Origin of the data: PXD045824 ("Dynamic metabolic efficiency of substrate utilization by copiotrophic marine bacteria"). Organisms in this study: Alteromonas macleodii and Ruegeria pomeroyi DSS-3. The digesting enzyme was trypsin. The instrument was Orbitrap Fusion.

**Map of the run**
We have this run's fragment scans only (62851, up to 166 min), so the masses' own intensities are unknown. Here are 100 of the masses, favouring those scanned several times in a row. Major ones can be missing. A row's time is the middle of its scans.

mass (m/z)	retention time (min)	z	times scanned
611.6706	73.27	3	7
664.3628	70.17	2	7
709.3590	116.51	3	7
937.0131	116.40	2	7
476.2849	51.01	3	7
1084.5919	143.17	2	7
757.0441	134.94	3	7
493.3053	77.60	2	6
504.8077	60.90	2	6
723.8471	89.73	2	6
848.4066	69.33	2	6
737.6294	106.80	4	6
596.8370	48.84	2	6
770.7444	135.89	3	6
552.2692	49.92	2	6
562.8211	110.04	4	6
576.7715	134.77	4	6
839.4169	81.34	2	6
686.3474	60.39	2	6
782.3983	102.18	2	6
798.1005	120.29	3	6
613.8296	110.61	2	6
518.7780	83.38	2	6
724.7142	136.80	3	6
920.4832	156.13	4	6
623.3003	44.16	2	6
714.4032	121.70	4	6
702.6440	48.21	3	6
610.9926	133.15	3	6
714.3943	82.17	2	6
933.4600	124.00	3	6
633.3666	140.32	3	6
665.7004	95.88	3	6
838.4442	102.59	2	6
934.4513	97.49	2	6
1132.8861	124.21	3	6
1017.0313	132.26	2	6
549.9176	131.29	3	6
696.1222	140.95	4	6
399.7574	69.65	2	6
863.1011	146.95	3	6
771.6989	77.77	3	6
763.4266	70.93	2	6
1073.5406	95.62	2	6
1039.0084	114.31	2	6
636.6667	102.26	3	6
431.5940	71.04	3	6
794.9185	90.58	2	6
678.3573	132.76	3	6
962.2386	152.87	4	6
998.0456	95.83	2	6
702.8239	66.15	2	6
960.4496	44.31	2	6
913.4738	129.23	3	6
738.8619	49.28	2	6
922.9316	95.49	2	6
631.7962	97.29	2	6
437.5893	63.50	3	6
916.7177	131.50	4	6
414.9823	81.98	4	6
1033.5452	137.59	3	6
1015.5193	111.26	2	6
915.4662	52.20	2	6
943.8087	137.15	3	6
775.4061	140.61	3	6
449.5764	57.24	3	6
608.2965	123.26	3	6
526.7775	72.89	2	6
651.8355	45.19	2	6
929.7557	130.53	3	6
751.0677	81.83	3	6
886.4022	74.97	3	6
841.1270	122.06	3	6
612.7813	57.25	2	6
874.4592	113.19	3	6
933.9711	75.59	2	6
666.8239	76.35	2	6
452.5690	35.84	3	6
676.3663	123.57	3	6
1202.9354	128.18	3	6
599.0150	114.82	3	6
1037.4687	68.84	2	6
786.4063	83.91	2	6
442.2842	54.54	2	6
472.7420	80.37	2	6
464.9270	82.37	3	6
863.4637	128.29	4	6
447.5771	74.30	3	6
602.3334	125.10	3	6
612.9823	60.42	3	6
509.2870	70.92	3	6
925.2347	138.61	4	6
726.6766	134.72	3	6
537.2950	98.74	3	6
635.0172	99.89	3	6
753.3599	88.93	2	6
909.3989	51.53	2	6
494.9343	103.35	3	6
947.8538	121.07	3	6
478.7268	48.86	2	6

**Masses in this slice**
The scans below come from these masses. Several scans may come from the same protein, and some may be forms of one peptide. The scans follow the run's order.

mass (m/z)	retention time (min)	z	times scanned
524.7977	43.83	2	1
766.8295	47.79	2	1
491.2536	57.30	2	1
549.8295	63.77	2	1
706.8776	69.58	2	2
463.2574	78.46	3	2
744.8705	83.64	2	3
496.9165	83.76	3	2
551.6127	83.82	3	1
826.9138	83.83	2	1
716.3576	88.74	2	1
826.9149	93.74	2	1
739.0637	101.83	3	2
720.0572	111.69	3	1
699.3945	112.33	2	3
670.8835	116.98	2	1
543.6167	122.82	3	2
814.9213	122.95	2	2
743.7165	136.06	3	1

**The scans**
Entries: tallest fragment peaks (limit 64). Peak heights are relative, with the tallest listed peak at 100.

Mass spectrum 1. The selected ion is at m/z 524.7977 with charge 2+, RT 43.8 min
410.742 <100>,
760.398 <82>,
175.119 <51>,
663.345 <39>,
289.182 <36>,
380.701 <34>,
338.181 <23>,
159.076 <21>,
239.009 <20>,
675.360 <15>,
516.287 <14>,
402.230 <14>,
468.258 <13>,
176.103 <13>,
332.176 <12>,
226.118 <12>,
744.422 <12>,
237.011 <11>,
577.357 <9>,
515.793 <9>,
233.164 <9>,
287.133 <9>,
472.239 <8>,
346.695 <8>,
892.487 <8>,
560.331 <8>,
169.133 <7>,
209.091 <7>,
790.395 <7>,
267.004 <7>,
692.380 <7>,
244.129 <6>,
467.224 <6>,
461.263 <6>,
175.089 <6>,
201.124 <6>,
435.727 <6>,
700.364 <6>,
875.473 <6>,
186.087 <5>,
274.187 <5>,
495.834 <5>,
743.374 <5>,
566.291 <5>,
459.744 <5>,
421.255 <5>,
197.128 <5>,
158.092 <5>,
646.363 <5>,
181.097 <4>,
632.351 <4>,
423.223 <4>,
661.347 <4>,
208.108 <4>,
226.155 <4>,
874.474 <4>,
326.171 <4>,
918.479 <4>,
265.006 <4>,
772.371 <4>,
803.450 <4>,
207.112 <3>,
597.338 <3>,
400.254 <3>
Top candidate: LDKDVFRR (99%)
Interpreted peaks: 410.74: y6++, 175.12: y1, 289.18: y4++, 338.18: y5-NH3++, 675.36: y5-NH3, 516.29: p-NH3++, 402.23: y6-NH3++, 468.26: y7++, 577.36: y4, 515.79: p-H2O++, 472.24: b4, 346.70: y5++, 560.33: y4-NH3, 692.38: y5, 244.13: internal DK, 461.26: y3-NH3, 201.12: a2, 700.36: b6-H2O, 459.74: y7-NH3++, 158.09: y1-NH3, 874.47: b7, 918.48: y7-NH3, 803.45: y6-NH3
Probably co-isolated: TGQPPVEYR, charge 2, m/z 523.77; its peaks: 159.08: b2, 287.13: b3, 467.22: y3, 566.29: y4, 663.35: y5, 760.40: y6

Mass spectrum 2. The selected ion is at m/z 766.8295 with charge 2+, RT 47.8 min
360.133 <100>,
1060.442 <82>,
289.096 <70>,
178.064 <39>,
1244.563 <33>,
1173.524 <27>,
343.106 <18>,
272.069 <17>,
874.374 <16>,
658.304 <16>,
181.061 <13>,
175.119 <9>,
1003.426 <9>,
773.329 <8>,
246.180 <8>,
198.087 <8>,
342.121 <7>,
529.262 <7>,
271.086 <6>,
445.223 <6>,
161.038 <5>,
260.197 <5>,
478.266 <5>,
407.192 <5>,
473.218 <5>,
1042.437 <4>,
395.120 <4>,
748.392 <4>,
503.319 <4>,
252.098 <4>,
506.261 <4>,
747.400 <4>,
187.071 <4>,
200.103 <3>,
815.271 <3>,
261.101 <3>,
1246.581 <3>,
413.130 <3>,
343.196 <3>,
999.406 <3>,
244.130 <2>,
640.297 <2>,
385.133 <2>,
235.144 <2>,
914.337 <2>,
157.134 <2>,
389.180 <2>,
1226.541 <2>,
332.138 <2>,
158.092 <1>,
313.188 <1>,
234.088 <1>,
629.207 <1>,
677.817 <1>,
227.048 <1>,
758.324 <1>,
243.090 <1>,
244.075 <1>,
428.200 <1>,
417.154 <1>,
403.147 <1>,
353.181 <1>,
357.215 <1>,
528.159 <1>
Top candidate: not identified

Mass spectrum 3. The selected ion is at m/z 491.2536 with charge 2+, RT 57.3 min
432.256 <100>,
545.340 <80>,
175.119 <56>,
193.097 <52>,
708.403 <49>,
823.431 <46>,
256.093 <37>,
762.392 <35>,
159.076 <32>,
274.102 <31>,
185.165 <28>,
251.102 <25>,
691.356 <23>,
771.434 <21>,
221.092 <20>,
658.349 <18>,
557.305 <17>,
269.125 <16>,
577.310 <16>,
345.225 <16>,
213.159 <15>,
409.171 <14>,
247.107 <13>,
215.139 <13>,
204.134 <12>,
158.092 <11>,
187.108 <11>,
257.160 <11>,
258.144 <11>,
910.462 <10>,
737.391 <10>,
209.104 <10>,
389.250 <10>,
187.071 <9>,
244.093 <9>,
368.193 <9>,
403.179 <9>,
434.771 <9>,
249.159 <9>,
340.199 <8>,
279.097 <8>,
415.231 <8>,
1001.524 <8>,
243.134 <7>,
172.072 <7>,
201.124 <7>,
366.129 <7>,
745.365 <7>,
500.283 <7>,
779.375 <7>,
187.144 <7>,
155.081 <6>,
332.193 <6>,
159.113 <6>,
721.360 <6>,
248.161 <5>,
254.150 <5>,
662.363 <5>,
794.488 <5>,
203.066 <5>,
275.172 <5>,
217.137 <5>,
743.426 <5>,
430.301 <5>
Top candidate: ASDYISAVR (99%)
Interpreted peaks: 432.26: y4, 545.34: y5, 175.12: y1, 708.40: y6, 823.43: y7, 256.09: b3-H2O, 159.08: b2, 274.10: b3, 251.10: internal DY-CO, 345.23: y3, 158.09: y1-NH3, 257.16: y2-NH3, 258.14: internal SAV, 910.46: y8, 279.10: internal DY, 415.23: y4-NH3, 201.12: internal IS, 366.13: internal SDY, 203.07: internal SD
Probably co-isolated: DAGAHVLGLK, charge 2, m/z 490.78; its peaks: 187.07: b2, 244.09: b3, 430.30: y4, 721.36: b8, 794.49: y8

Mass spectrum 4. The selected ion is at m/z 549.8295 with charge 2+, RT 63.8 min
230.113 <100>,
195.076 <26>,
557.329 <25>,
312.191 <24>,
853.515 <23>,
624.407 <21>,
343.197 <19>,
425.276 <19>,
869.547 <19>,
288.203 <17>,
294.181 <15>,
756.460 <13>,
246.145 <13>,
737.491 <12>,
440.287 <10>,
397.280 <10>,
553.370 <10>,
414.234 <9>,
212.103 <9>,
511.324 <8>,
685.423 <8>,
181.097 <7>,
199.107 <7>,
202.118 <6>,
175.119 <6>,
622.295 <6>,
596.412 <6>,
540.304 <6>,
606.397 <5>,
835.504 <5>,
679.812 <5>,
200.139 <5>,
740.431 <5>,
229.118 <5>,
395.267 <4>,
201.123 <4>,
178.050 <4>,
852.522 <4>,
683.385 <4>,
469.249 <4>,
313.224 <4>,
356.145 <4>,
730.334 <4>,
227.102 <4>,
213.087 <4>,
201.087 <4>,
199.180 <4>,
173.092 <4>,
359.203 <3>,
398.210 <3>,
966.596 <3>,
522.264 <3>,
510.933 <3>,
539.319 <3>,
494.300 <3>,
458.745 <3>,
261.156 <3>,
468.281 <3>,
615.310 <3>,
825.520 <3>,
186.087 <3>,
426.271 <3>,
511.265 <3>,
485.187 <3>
Top candidate: TQIAKPTLIN (99%)
Interpreted peaks: 230.11: b2, 557.33: y5, 312.19: internal PTL, 853.52: b8, 343.20: b3, 425.28: internal PTLI, 869.55: y8, 294.18: internal PTL-H2O, 756.46: y7, 246.15: y2, 440.29: internal KPTL, 414.23: b4, 212.10: b2-H2O, 685.42: y6, 181.10: internal PT-H2O, 199.11: internal PT, 202.12: a2, 540.30: y5-NH3, 835.50: b8-H2O, 200.14: internal AK, 740.43: b7, 229.12: y2-NH3, 852.52: y8-NH3, 313.22: internal IAK, 213.09: b2-NH3, 966.60: b9, 539.32: y5-H2O, 825.52: a8, 426.27: y8-H2O++

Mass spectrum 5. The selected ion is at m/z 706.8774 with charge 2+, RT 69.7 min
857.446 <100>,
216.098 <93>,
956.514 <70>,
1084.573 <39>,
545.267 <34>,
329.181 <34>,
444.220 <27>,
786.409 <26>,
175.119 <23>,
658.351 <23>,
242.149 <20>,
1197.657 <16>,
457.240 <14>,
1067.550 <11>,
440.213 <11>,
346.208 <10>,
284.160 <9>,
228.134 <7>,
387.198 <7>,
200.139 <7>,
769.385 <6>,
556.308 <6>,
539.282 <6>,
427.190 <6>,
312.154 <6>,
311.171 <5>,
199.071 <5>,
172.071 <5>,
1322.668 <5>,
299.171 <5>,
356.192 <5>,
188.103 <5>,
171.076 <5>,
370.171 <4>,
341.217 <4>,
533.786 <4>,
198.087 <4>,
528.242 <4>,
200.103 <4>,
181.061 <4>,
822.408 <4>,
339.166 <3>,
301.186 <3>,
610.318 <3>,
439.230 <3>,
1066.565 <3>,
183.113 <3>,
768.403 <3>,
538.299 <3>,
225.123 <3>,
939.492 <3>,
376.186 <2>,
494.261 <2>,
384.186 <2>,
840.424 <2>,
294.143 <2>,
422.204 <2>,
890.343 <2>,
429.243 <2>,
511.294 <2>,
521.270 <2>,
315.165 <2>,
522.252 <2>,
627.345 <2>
Top candidate: TNLQVAQITGPDR (99%)
Interpreted peaks: 857.45: y8, 216.10: b2, 956.51: y9, 1084.57: y10, 545.27: y5, 329.18: b3, 444.22: y4, 786.41: y7, 175.12: y1, 658.35: y6, 242.15: internal LQ, 1197.66: y11, 457.24: b4, 1067.55: y10-NH3, 440.21: b4-NH3, 228.13: internal NL, 387.20: y3, 200.14: internal NL-CO, 769.39: y7-NH3, 556.31: b5, 539.28: b5-NH3, 427.19: y4-NH3, 312.15: b3-NH3, 311.17: b3-H2O, 199.07: b2-NH3, 299.17: internal QVA, 356.19: internal NLQ, 188.10: a2, 370.17: y3-NH3, 341.22: internal LQV, 533.79: y10-H2O++, 198.09: b2-H2O, 528.24: y5-NH3, 200.10: internal AQ, 301.19: a3, 610.32: b6-NH3, 439.23: b4-H2O, 1066.57: y10-H2O, 768.40: y7-H2O, 538.30: b5-H2O, 939.49: y9-NH3, 840.42: y8-NH3, 429.24: a4, 627.35: b6

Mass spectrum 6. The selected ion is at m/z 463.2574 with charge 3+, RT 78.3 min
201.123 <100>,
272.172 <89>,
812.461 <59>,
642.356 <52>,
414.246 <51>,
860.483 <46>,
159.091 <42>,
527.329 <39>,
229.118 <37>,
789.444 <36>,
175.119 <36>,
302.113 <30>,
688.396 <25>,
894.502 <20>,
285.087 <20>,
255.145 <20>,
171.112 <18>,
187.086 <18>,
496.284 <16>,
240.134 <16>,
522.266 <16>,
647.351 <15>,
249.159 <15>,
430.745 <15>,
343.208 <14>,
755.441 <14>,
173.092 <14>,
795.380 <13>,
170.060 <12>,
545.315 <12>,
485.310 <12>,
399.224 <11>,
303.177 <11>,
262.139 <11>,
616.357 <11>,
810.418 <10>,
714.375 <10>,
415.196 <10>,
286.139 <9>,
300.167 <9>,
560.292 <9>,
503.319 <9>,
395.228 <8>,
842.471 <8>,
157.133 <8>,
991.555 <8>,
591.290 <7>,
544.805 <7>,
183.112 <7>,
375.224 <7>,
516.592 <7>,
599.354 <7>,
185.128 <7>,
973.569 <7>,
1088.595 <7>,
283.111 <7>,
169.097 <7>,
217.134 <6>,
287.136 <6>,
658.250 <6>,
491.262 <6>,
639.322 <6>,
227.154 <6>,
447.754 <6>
Top candidate: LWDIATGQKLDK (99%)
Interpreted peaks: 272.17: a2, 860.48: y8, 159.09: immonium W, 789.44: y7, 688.40: y6, 430.75: y8++, 485.31: y4-H2O, 262.14: y2, 415.20: b3, 300.17: b2, 503.32: y4, 395.23: y7++, 842.47: y8-H2O, 544.81: y10++, 375.22: y3, 973.57: y9, 1088.60: y10, 287.14: internal TGQ

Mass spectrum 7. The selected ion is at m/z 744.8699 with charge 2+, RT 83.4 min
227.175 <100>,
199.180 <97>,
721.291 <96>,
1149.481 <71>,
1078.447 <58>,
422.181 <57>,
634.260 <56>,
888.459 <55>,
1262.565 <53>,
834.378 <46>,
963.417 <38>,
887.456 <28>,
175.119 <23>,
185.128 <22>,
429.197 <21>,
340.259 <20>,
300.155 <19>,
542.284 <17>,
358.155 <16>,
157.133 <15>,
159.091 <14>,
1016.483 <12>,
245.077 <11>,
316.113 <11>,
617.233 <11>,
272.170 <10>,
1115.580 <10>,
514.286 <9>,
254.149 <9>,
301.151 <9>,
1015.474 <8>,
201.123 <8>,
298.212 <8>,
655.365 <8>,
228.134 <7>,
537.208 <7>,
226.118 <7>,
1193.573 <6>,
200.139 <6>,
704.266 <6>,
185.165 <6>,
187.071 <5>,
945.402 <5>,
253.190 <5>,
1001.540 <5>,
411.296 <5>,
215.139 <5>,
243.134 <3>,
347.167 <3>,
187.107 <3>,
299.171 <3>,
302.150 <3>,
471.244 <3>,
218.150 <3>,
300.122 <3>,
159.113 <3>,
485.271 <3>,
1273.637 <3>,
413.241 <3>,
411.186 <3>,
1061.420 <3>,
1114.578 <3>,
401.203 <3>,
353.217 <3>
Top candidate: LIIADEISPDSC[Carbamidomethyl]R (99%)
Interpreted peaks: 227.18: b2, 199.18: a2, 721.29: y6, 1149.48: y10, 1078.45: y9, 422.18: y3, 634.26: y5, 1262.57: y11, 834.38: y7, 963.42: y8, 175.12: y1, 185.13: internal IA, 429.20: internal IADE, 340.26: b3, 300.16: internal IAD, 157.13: internal IA-CO, 245.08: internal DE, 316.11: internal ADE, 617.23: y5-NH3, 201.12: internal IS, 298.21: internal IIA, 655.37: b6, 537.21: y4, 704.27: y6-NH3, 187.07: internal AD, 945.40: y8-H2O, 411.30: b4, 215.14: internal EI-CO, 243.13: internal EI, 413.24: internal IIAD, 1061.42: y9-NH3

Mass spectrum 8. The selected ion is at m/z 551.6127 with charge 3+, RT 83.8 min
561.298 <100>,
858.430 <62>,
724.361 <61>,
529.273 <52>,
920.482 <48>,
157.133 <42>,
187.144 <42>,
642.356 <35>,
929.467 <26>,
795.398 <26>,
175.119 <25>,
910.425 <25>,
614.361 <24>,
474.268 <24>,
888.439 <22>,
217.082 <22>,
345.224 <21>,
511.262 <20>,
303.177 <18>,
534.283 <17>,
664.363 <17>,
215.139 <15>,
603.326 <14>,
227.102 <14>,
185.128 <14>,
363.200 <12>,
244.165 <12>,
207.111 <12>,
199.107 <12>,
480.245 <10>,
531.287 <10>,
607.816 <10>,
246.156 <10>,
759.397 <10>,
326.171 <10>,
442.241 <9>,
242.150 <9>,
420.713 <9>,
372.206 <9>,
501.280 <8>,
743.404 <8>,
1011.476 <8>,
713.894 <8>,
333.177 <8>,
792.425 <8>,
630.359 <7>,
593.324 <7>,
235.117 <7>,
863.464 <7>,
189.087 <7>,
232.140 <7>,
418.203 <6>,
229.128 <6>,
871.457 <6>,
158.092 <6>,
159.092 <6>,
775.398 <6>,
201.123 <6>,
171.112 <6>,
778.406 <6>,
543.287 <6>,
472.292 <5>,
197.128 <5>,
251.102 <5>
Top candidate: RDLGSLTDAYSEVAR (99%)
Interpreted peaks: 561.30: y5, 858.43: b8, 724.36: y6, 529.27: b5, 187.14: internal LT-CO, 642.36: b6, 929.47: b9, 795.40: y7, 175.12: y1, 910.43: y8, 614.36: a6, 474.27: y4, 217.08: internal TD, 345.22: y3, 511.26: b5-H2O, 215.14: internal LT, 363.20: b7-H2O++, 246.16: y2, 442.24: b4, 420.71: b8-H2O++, 372.21: b7++, 501.28: a5, 743.40: b7, 1011.48: y9, 189.09: internal TD-CO, 229.13: y2-NH3, 158.09: y1-NH3, 201.12: internal SL, 171.11: internal LG, 543.29: y5-H2O, 197.13: internal LT-H2O, 251.10: internal YS

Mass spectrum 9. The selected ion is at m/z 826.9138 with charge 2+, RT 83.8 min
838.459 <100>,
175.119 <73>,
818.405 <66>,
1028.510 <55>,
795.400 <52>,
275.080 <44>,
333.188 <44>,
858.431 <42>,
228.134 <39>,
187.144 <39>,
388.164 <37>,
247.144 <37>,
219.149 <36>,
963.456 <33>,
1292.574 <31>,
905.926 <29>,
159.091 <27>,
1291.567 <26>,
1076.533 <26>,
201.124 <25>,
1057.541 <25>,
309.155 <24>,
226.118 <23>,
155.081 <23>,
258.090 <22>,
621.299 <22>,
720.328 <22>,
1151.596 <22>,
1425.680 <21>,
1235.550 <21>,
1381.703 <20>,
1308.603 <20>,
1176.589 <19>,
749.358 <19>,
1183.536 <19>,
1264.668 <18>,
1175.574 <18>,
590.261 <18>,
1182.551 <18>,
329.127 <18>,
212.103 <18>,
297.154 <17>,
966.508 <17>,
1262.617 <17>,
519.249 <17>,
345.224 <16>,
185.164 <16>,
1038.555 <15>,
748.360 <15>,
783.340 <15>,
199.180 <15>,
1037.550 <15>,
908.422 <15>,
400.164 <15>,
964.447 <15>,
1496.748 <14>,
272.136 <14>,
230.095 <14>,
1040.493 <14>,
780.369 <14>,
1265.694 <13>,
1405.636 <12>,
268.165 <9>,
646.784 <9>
Same neutral mass as scan 8, in a different charge state and at about the same time. Recurring here: that scan's b8, y1, y3 and y7.
Top candidate: RDLGSLTDAYSEVAR (90%)
Interpreted peaks: 175.12: y1, 818.41: p-NH3++, 795.40: y7, 858.43: b8, 1292.57: b12-NH3 M+1, 1291.57: b12-NH3, 1381.70: y13, 1308.60: b12, 345.22: y3, 272.14: b2
Probably co-isolated: FVIGPNDQNFADGTR, charge 2, m/z 825.90; its peaks: 247.14: b2, 333.19: y3, 519.25: y5, 780.37: y7, 908.42: y8

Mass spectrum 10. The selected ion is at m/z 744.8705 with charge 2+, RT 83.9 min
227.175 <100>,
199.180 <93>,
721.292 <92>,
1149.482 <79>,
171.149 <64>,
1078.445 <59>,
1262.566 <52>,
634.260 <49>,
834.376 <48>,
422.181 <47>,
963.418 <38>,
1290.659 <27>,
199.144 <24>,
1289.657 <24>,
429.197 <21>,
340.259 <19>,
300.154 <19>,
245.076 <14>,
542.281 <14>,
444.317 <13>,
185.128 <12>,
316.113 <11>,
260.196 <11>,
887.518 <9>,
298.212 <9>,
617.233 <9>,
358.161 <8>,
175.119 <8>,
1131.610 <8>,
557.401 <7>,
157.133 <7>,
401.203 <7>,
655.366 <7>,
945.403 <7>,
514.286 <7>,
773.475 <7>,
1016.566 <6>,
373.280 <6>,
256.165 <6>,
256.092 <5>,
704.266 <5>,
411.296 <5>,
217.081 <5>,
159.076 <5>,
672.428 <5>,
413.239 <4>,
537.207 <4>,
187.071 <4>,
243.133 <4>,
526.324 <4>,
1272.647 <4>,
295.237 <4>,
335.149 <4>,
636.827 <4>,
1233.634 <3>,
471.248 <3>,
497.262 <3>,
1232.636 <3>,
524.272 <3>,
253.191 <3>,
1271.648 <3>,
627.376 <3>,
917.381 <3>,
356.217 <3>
Same precursor as scan 7. Shared peaks include scan 7's y4, y5, y6, y7, y8, y9, y10 and y11.
Top candidate: LIIADEISPDSC[Carbamidomethyl]R (99%)
Interpreted peaks: 227.18: b2, 199.18: a2, 721.29: y6, 1149.48: y10, 1078.45: y9, 1262.57: y11, 634.26: y5, 834.38: y7, 422.18: y3, 963.42: y8, 429.20: internal IADE, 340.26: b3, 300.15: internal IAD, 245.08: internal DE, 185.13: internal IA, 316.11: internal ADE, 298.21: internal IIA, 617.23: y5-NH3, 358.16: internal DEI, 175.12: y1, 157.13: internal IA-CO, 655.37: b6, 945.40: y8-H2O, 704.27: y6-NH3, 411.30: b4, 217.08: internal DE-CO, 159.08: internal AD-CO, 413.24: internal IIAD, 537.21: y4, 187.07: internal AD, 243.13: internal EI, 526.32: b5, 335.15: y2
Probably co-isolated: VVGTDENTDIALLK, charge 2, m/z 744.40; its peaks: 199.14: b2, 256.17: b3, 260.20: y2, 373.28: y3, 444.32: y4, 557.40: y5, 672.43: y6, 773.48: y7, 887.52: y8, 1016.57: y9, 1232.64: y11, 1289.66: y12

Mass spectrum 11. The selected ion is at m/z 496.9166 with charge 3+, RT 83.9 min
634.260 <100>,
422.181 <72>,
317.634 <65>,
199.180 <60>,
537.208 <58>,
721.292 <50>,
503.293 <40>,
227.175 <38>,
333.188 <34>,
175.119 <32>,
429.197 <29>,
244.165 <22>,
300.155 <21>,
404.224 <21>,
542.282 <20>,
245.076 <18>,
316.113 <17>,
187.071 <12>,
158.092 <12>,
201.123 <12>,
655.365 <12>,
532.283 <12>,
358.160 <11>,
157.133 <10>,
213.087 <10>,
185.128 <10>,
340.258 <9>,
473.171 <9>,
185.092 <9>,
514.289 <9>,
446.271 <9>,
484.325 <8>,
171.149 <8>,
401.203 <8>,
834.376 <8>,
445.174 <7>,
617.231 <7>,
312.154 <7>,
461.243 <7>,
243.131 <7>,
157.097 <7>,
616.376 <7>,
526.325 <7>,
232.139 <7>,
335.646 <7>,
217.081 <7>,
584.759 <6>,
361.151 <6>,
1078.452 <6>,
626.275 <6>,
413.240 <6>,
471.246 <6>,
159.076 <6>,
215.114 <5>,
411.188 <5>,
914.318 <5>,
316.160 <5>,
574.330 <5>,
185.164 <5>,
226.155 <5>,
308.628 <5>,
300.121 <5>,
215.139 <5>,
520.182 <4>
Same neutral mass as scan 10, at another charge and at about the same time. Shared peaks include scan 10's b6, y1, y3, y4, y5, y6, y7 and y9.
Top candidate: LIIADEISPDSC[Carbamidomethyl]R (99%)
Interpreted peaks: 634.26: y5, 422.18: y3, 317.63: y5++, 199.18: a2, 537.21: y4, 721.29: y6, 227.18: b2, 175.12: y1, 429.20: internal IADE, 300.16: internal IAD, 245.08: internal DE, 316.11: internal ADE, 187.07: internal AD, 158.09: y1-NH3, 201.12: internal IS, 655.37: b6, 358.16: internal DEI, 157.13: internal IA-CO, 213.09: internal PD, 185.13: internal IA, 340.26: b3, 185.09: internal SP, 834.38: y7, 617.23: y5-NH3, 243.13: internal EI, 157.10: internal SP-CO, 526.33: b5, 217.08: internal DE-CO, 361.15: y6++, 1078.45: y9, 413.24: internal IIAD, 159.08: internal AD-CO, 308.63: y5-H2O++, 300.12: internal SPD, 215.14: internal EI-CO, 520.18: y4-NH3

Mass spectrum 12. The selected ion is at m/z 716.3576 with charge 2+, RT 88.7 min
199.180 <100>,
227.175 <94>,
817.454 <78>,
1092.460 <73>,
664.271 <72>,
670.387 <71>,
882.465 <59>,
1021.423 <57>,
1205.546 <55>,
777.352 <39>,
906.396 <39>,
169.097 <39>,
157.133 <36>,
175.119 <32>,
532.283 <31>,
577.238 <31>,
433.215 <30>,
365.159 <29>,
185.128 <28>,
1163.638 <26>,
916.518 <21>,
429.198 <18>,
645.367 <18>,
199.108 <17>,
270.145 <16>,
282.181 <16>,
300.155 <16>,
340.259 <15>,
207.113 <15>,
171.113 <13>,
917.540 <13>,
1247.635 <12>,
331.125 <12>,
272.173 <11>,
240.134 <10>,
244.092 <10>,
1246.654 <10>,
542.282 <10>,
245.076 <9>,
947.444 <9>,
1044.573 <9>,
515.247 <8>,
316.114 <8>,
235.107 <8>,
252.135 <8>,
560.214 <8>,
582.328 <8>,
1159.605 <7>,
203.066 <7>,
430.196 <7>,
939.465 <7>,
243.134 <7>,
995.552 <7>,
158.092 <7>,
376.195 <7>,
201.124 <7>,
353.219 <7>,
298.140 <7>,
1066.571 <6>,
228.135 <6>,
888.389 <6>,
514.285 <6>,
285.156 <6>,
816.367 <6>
Relative to scan 7, this peptide measures about 57.02 Da lighter. Shared peaks include that scan's b2, b3 and y1. Shifted by that mass: that scan's y3 to 365.16, y5 to 577.24, y6 to 664.27, y7 to 777.35, y8 to 906.40.
Top candidate: LIIADEISPDSCR (99%)
Interpreted peaks: 199.18: a2, 227.18: b2, 1092.46: y10, 664.27: y6, 1021.42: y9, 1205.55: y11, 777.35: y7, 906.40: y8, 157.13: internal IA-CO, 175.12: y1, 577.24: y5, 365.16: y3, 185.13: internal IA, 429.20: internal IADE, 300.16: internal IAD, 340.26: b3, 245.08: internal DE, 316.11: internal ADE, 560.21: y5-NH3, 203.07: internal DS, 243.13: internal EI, 158.09: y1-NH3, 201.12: internal IS, 888.39: y8-H2O

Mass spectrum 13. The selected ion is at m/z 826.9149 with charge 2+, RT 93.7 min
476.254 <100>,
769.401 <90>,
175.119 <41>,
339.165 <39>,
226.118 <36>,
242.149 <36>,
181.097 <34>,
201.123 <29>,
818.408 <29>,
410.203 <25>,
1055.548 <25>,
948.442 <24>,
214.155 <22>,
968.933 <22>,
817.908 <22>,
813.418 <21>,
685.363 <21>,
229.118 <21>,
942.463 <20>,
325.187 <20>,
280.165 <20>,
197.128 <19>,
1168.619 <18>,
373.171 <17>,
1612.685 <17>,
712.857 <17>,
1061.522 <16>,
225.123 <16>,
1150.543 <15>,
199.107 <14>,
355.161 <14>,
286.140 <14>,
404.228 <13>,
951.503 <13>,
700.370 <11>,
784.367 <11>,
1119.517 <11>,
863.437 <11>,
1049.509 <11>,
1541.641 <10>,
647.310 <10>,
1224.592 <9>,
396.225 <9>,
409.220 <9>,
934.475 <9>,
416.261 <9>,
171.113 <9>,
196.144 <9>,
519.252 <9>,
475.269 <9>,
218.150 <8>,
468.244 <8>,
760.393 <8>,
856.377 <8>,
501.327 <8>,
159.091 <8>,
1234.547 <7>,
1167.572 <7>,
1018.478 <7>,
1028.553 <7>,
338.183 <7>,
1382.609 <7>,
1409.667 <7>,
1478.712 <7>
Top candidate: DLGSLTDAYSEVARR (99%)
Interpreted peaks: 476.25: y8++, 769.40: y14++, 175.12: y1, 201.12: a2, 818.41: p-NH3++, 817.91: p-H2O++, 229.12: b2, 373.17: b4, 712.86: y13++, 1150.54: y10-NH3, 355.16: b4-H2O, 286.14: b3, 951.50: y8, 700.37: y6-NH3, 863.44: y7-NH3, 1049.51: y9-NH3, 934.48: y8-NH3, 171.11: internal LG, 468.24: b5-H2O, 760.39: y14-H2O++, 501.33: y4, 1167.57: y10, 1478.71: b14
Probably co-isolated: QLNAYLGTDEAAWAK, charge 2, m/z 825.91; its peaks: 218.15: y2, 242.15: b2, 404.23: y3, 475.27: y4, 948.44: y9, 1061.52: y10, 1224.59: y11, 1409.67: y13

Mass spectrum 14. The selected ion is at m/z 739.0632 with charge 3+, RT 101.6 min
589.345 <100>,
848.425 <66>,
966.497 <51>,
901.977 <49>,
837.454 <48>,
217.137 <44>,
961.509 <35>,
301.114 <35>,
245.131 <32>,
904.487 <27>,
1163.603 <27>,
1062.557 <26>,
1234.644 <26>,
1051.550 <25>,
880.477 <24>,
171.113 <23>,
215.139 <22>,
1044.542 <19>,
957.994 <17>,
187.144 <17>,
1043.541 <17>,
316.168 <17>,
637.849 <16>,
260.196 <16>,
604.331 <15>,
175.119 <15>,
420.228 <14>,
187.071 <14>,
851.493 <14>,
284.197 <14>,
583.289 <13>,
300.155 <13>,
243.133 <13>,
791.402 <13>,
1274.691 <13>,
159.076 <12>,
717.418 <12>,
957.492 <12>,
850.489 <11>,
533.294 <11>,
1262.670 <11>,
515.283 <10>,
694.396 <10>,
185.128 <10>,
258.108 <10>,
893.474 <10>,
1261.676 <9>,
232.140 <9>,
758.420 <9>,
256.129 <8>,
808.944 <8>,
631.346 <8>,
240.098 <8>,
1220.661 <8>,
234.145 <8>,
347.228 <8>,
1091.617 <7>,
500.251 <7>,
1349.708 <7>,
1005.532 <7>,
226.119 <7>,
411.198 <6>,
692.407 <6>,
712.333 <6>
Top candidate: LGIEEGTQLPRPIVEYC[Carbamidomethyl]LK (99%)
Interpreted peaks: 966.50: y16++, 901.98: y15++, 837.45: y14++, 1051.55: y18++, 171.11: b2, 957.99: y16-H2O++ M+1, 637.85: y10++, 260.20: y2, 420.23: y3, 284.20: b3, 583.29: y4, 300.16: internal GIE, 1274.69: y10, 957.49: y16-H2O++, 694.40: y11++, 758.42: y12++, 808.94: y13++, 692.41: internal PRPIVE, 712.33: y5
Probably co-isolated: MLATTLGSDPFIGR, charge 2, m/z 739.89; its peaks: 175.12: y1, 232.14: y2, 245.13: b2, 316.17: b3, 589.35: y5, 631.35: b6, 791.40: y7, 848.43: y8, 961.51: y9, 1062.56: y10, 1163.60: y11, 1234.64: y12

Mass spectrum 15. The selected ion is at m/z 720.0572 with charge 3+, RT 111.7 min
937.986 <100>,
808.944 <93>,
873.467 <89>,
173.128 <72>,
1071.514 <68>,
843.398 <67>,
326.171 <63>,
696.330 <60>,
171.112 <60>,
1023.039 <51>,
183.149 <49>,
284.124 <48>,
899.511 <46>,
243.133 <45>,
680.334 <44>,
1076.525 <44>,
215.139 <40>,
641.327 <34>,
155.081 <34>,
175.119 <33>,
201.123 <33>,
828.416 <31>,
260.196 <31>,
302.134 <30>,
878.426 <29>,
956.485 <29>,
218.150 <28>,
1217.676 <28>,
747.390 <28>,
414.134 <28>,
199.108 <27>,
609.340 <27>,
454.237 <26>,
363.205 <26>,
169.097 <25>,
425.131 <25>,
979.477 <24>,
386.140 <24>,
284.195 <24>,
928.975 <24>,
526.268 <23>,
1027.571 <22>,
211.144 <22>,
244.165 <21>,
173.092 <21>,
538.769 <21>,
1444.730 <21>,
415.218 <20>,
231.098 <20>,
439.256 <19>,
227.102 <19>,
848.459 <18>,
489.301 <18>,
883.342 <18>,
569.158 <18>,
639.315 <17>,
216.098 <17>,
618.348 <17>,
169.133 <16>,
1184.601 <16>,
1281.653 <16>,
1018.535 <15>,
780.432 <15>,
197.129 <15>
Compared with scan 14, the neutral mass is about 57.02 Da lighter. The peaks in common include that scan's b2, b3 and y2. Moved by the same mass, divided by the ion's charge: scan 14's y3 to 363.21, y4 to 526.27, y10 to 1217.68, y10++ to 609.34, y13++ to 780.43.
Top candidate: LGIEEGTQLPRPIVEYCLK (99%)
Interpreted peaks: 937.99: y16++, 808.94: y14++, 873.47: y15++, 171.11: b2, 1023.04: y18++, 828.42: b8, 260.20: y2, 1217.68: y10, 609.34: y10++, 363.21: y3, 284.20: b3, 928.98: y16-H2O++, 526.27: y4, 439.26: internal PIVE, 780.43: y13++

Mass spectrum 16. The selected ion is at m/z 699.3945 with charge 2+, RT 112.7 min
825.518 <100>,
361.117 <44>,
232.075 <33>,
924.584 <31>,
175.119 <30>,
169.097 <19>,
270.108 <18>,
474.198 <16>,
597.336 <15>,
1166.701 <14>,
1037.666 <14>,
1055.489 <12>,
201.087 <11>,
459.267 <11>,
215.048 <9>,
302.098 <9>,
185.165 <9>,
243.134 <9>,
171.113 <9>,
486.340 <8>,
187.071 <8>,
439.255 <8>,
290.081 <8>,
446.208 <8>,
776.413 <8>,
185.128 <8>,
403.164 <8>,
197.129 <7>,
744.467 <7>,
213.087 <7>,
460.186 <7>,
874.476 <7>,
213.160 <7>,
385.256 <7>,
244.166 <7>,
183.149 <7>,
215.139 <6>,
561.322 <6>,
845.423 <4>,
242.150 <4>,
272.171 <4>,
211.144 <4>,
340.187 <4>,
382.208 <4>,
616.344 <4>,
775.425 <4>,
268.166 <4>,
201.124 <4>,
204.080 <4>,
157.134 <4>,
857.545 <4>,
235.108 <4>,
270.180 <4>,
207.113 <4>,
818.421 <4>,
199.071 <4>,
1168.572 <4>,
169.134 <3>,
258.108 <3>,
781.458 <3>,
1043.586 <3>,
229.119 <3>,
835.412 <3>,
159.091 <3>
Top candidate: AC[Carbamidomethyl]EIVPLEVIVR (99%)
Interpreted peaks: 825.52: y7, 361.12: b3, 232.08: b2, 924.58: y8, 175.12: y1, 474.20: b4, 1166.70: y10, 1037.67: y9, 185.17: internal IV-CO, 243.13: internal EI, 486.34: y4, 439.26: internal EIVP, 290.08: internal C[Carbamidomethyl]E, 446.21: a4, 403.16: internal C[Carbamidomethyl]EI, 197.13: internal VP, 213.16: internal IV, 183.15: internal PL-CO, 215.14: internal EI-CO, 211.14: internal PL, 340.19: internal PLE, 201.12: internal EV-CO, 204.08: a2, 169.13: internal VP-CO, 229.12: internal EV

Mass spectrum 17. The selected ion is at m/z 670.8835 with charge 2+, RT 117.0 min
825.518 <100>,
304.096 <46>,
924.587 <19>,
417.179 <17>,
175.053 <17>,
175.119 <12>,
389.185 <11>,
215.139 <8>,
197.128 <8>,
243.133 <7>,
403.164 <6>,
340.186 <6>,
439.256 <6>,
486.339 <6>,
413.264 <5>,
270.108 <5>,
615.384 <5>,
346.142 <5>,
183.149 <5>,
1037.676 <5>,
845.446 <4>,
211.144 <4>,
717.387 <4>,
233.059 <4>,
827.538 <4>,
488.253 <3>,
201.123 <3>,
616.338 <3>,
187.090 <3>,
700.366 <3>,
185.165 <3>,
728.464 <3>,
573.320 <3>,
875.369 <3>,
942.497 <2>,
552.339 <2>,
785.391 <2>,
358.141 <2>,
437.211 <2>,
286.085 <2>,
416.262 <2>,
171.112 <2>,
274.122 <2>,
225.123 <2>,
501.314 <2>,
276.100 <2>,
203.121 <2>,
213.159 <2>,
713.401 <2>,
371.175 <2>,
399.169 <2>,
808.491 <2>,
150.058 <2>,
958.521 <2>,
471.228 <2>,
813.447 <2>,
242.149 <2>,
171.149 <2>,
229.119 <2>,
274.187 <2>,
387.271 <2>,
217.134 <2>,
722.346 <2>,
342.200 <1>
Against scan 16, the neutral mass is about 57.02 Da lighter. Recurring here: that scan's y1, y4, y7, y8 and y9. Moved by the same mass: that scan's b2 to 175.05, b3 to 304.10, b4 to 417.18.
Top candidate: ACEIVPLEVIVR (99%)
Interpreted peaks: 825.52: y7, 304.10: b3, 924.59: y8, 417.18: b4, 175.05: b2, 175.12: y1, 389.19: a4, 215.14: internal EI-CO, 197.13: internal VP, 243.13: internal EI, 340.19: internal PLE, 439.26: internal EIVP, 486.34: y4, 413.26: y7++, 615.38: y5, 346.14: internal CEI, 183.15: internal PL-CO, 1037.68: y9, 211.14: internal PL, 233.06: internal CE, 201.12: internal EV-CO, 185.17: internal IV-CO, 728.46: y6, 552.34: internal PLEVI, 286.09: b3-H2O, 225.12: internal EI-H2O, 276.10: a3, 213.16: internal IV, 399.17: b4-H2O, 808.49: y7-NH3, 229.12: internal EV, 274.19: y2, 387.27: y3, 342.20: internal EIV

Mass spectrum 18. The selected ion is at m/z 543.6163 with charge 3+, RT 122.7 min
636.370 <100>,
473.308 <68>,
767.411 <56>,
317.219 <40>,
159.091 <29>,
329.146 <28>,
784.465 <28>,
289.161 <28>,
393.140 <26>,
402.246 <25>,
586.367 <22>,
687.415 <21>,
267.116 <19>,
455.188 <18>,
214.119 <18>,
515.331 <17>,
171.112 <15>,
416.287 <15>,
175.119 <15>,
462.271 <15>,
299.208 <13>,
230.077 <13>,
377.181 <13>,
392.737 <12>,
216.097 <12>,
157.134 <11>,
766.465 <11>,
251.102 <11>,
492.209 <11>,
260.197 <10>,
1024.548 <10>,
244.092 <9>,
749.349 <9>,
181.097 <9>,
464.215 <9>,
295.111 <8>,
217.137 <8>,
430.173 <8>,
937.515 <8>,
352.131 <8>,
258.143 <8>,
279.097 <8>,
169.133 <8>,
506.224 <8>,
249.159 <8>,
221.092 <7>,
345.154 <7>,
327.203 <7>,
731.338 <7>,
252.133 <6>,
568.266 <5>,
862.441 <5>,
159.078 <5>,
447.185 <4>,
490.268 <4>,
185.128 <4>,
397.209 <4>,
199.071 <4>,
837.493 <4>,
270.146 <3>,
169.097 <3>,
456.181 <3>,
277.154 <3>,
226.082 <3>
Top candidate: VNDYLSGLMYGVGIK (99%)
Interpreted peaks: 636.37: y6, 473.31: y5, 767.41: y7, 317.22: y3, 329.15: b3, 393.14: internal NDY, 267.12: internal MY-CO, 214.12: b2, 171.11: internal GL, 416.29: y4, 299.21: y3-H2O, 230.08: internal ND, 377.18: internal YGVG, 251.10: internal DY-CO, 492.21: b4, 260.20: y2, 1024.55: y10, 749.35: b7, 464.22: a4, 295.11: internal MY, 937.52: y9, 352.13: internal MYG, 258.14: internal LSG, 279.10: internal DY, 506.22: internal NDYL, 249.16: internal YL-CO, 221.09: internal YG, 327.20: internal GVGI, 731.34: b7-H2O, 277.15: internal YL
Probably co-isolated: NEWTGWAPTALLGGR, charge 3, m/z 543.61; its peaks: 175.12: y1, 244.09: b2, 289.16: y3, 402.25: y4, 430.17: b3, 515.33: y5, 586.37: y6, 687.42: y7, 784.47: y8

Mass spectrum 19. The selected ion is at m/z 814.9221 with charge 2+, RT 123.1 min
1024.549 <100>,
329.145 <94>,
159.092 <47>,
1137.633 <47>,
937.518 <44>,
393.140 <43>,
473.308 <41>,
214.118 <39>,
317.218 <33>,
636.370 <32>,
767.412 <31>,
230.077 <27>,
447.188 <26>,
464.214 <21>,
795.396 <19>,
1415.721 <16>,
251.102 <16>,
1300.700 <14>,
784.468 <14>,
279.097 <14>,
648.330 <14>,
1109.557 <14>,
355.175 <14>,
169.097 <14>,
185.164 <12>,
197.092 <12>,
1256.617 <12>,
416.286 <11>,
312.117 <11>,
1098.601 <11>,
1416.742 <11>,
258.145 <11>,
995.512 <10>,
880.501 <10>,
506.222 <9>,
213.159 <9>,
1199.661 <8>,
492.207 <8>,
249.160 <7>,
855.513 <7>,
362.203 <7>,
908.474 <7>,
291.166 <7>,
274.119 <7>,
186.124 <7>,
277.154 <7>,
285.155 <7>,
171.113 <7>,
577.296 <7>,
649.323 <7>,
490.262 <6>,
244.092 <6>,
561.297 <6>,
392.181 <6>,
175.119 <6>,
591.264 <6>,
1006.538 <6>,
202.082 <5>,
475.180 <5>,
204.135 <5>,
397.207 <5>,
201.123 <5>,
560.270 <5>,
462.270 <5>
Same neutral mass as scan 18, at another charge and at about the same time. Recurring here: scan 18's b4, y3, y4, y5, y6, y7, y9 and y10.
Top candidate: VNDYLSGLMYGVGIK (98%)
Interpreted peaks: 1024.55: y10, 329.15: b3, 1137.63: y11, 937.52: y9, 393.14: internal NDY, 473.31: y5, 214.12: b2, 317.22: y3, 636.37: y6, 767.41: y7, 230.08: internal ND, 464.21: a4, 1415.72: y13, 251.10: internal DY-CO, 1300.70: y12, 279.10: internal DY, 197.09: b2-NH3, 416.29: y4, 312.12: b3-NH3, 258.15: internal LSG, 880.50: y8, 506.22: internal NDYL, 492.21: b4, 249.16: internal YL-CO, 186.12: a2, 277.15: internal YL, 171.11: internal GL, 392.18: internal DYL, 1006.54: y10-H2O, 202.08: internal ND-CO, 475.18: b4-NH3, 201.12: internal LS

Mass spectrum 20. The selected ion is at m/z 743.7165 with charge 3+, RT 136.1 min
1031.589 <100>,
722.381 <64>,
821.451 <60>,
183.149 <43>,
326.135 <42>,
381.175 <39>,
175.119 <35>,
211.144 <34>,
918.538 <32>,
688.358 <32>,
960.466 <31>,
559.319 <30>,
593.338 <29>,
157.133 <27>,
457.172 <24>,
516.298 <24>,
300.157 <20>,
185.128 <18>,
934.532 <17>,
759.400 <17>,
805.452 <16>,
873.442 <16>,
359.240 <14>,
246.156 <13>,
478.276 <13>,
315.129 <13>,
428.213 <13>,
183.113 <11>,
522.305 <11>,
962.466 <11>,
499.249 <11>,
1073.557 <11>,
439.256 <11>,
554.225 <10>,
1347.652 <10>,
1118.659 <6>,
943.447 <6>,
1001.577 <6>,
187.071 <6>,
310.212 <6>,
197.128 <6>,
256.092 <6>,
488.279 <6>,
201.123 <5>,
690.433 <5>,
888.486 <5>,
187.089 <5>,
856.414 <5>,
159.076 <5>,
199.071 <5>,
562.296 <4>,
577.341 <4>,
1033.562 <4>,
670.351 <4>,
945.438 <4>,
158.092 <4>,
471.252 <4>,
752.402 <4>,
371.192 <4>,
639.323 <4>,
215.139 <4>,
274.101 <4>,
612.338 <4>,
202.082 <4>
Top candidate: AIDAQLSALGSELSNAEAELAR (99%)
Interpreted peaks: 175.12: y1, 688.36: y6, 960.47: y9, 559.32: y5, 157.13: a2, 300.16: b3, 185.13: b2, 759.40: y7, 873.44: y8, 359.24: y3, 246.16: y2, 315.13: internal DAQ, 428.21: internal IDAQ, 499.25: b5, 1073.56: y10, 943.45: y9-NH3, 256.09: internal GSE-H2O, 488.28: y4, 856.41: y8-NH3, 670.35: y6-H2O, 158.09: y1-NH3, 471.25: y4-NH3, 371.19: b4, 274.10: internal GSE, 612.34: b6

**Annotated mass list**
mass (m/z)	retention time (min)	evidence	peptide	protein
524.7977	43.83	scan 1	LDKDVFRR	purC
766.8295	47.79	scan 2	unknown	-
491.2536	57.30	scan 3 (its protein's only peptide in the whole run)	ASDYISAVR	Peptide/opine/nickel uptake family ABC transporter, permease protein (Q5LT69) (rests on one peptide)
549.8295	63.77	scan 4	TQIAKPTLIN	purC
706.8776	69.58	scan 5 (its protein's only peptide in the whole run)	TNLQVAQITGPDR	dapF (rests on one peptide)
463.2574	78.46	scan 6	LWDIATGQKLDK	purC
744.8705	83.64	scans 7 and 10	LIIADEISPDSC[Carbamidomethyl]R	purC
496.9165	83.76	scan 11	LIIADEISPDSC[Carbamidomethyl]R	purC
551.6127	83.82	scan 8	RDLGSLTDAYSEVAR	purC
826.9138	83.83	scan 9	RDLGSLTDAYSEVAR	purC
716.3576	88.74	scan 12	LIIADEISPDSCR	purC
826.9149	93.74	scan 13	DLGSLTDAYSEVARR	purC
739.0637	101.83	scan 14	LGIEEGTQLPRPIVEYC[Carbamidomethyl]LK	purC
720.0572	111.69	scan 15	LGIEEGTQLPRPIVEYCLK	purC
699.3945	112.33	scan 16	AC[Carbamidomethyl]EIVPLEVIVR	purC
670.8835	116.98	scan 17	ACEIVPLEVIVR	purC
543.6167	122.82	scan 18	VNDYLSGLMYGVGIK	purC
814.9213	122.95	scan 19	VNDYLSGLMYGVGIK	purC
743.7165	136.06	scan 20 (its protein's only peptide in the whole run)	AIDAQLSALGSELSNAEAELAR	Efflux transporter, RND family, MFP subunit (Q5LT88) (rests on one peptide)

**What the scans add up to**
- Scans 1, 4, 6, 7, 8, 9, 10, 11, 12, 13, 14, 15, 16, 17, 18 and 19: 9 peptides of Phosphoribosylaminoimidazole-succinocarboxamide synthase (purC, Q5LS81). These scans cover residues 83-94, 105-123, 158-172, 191-235 and 242-251 of its 251 residues.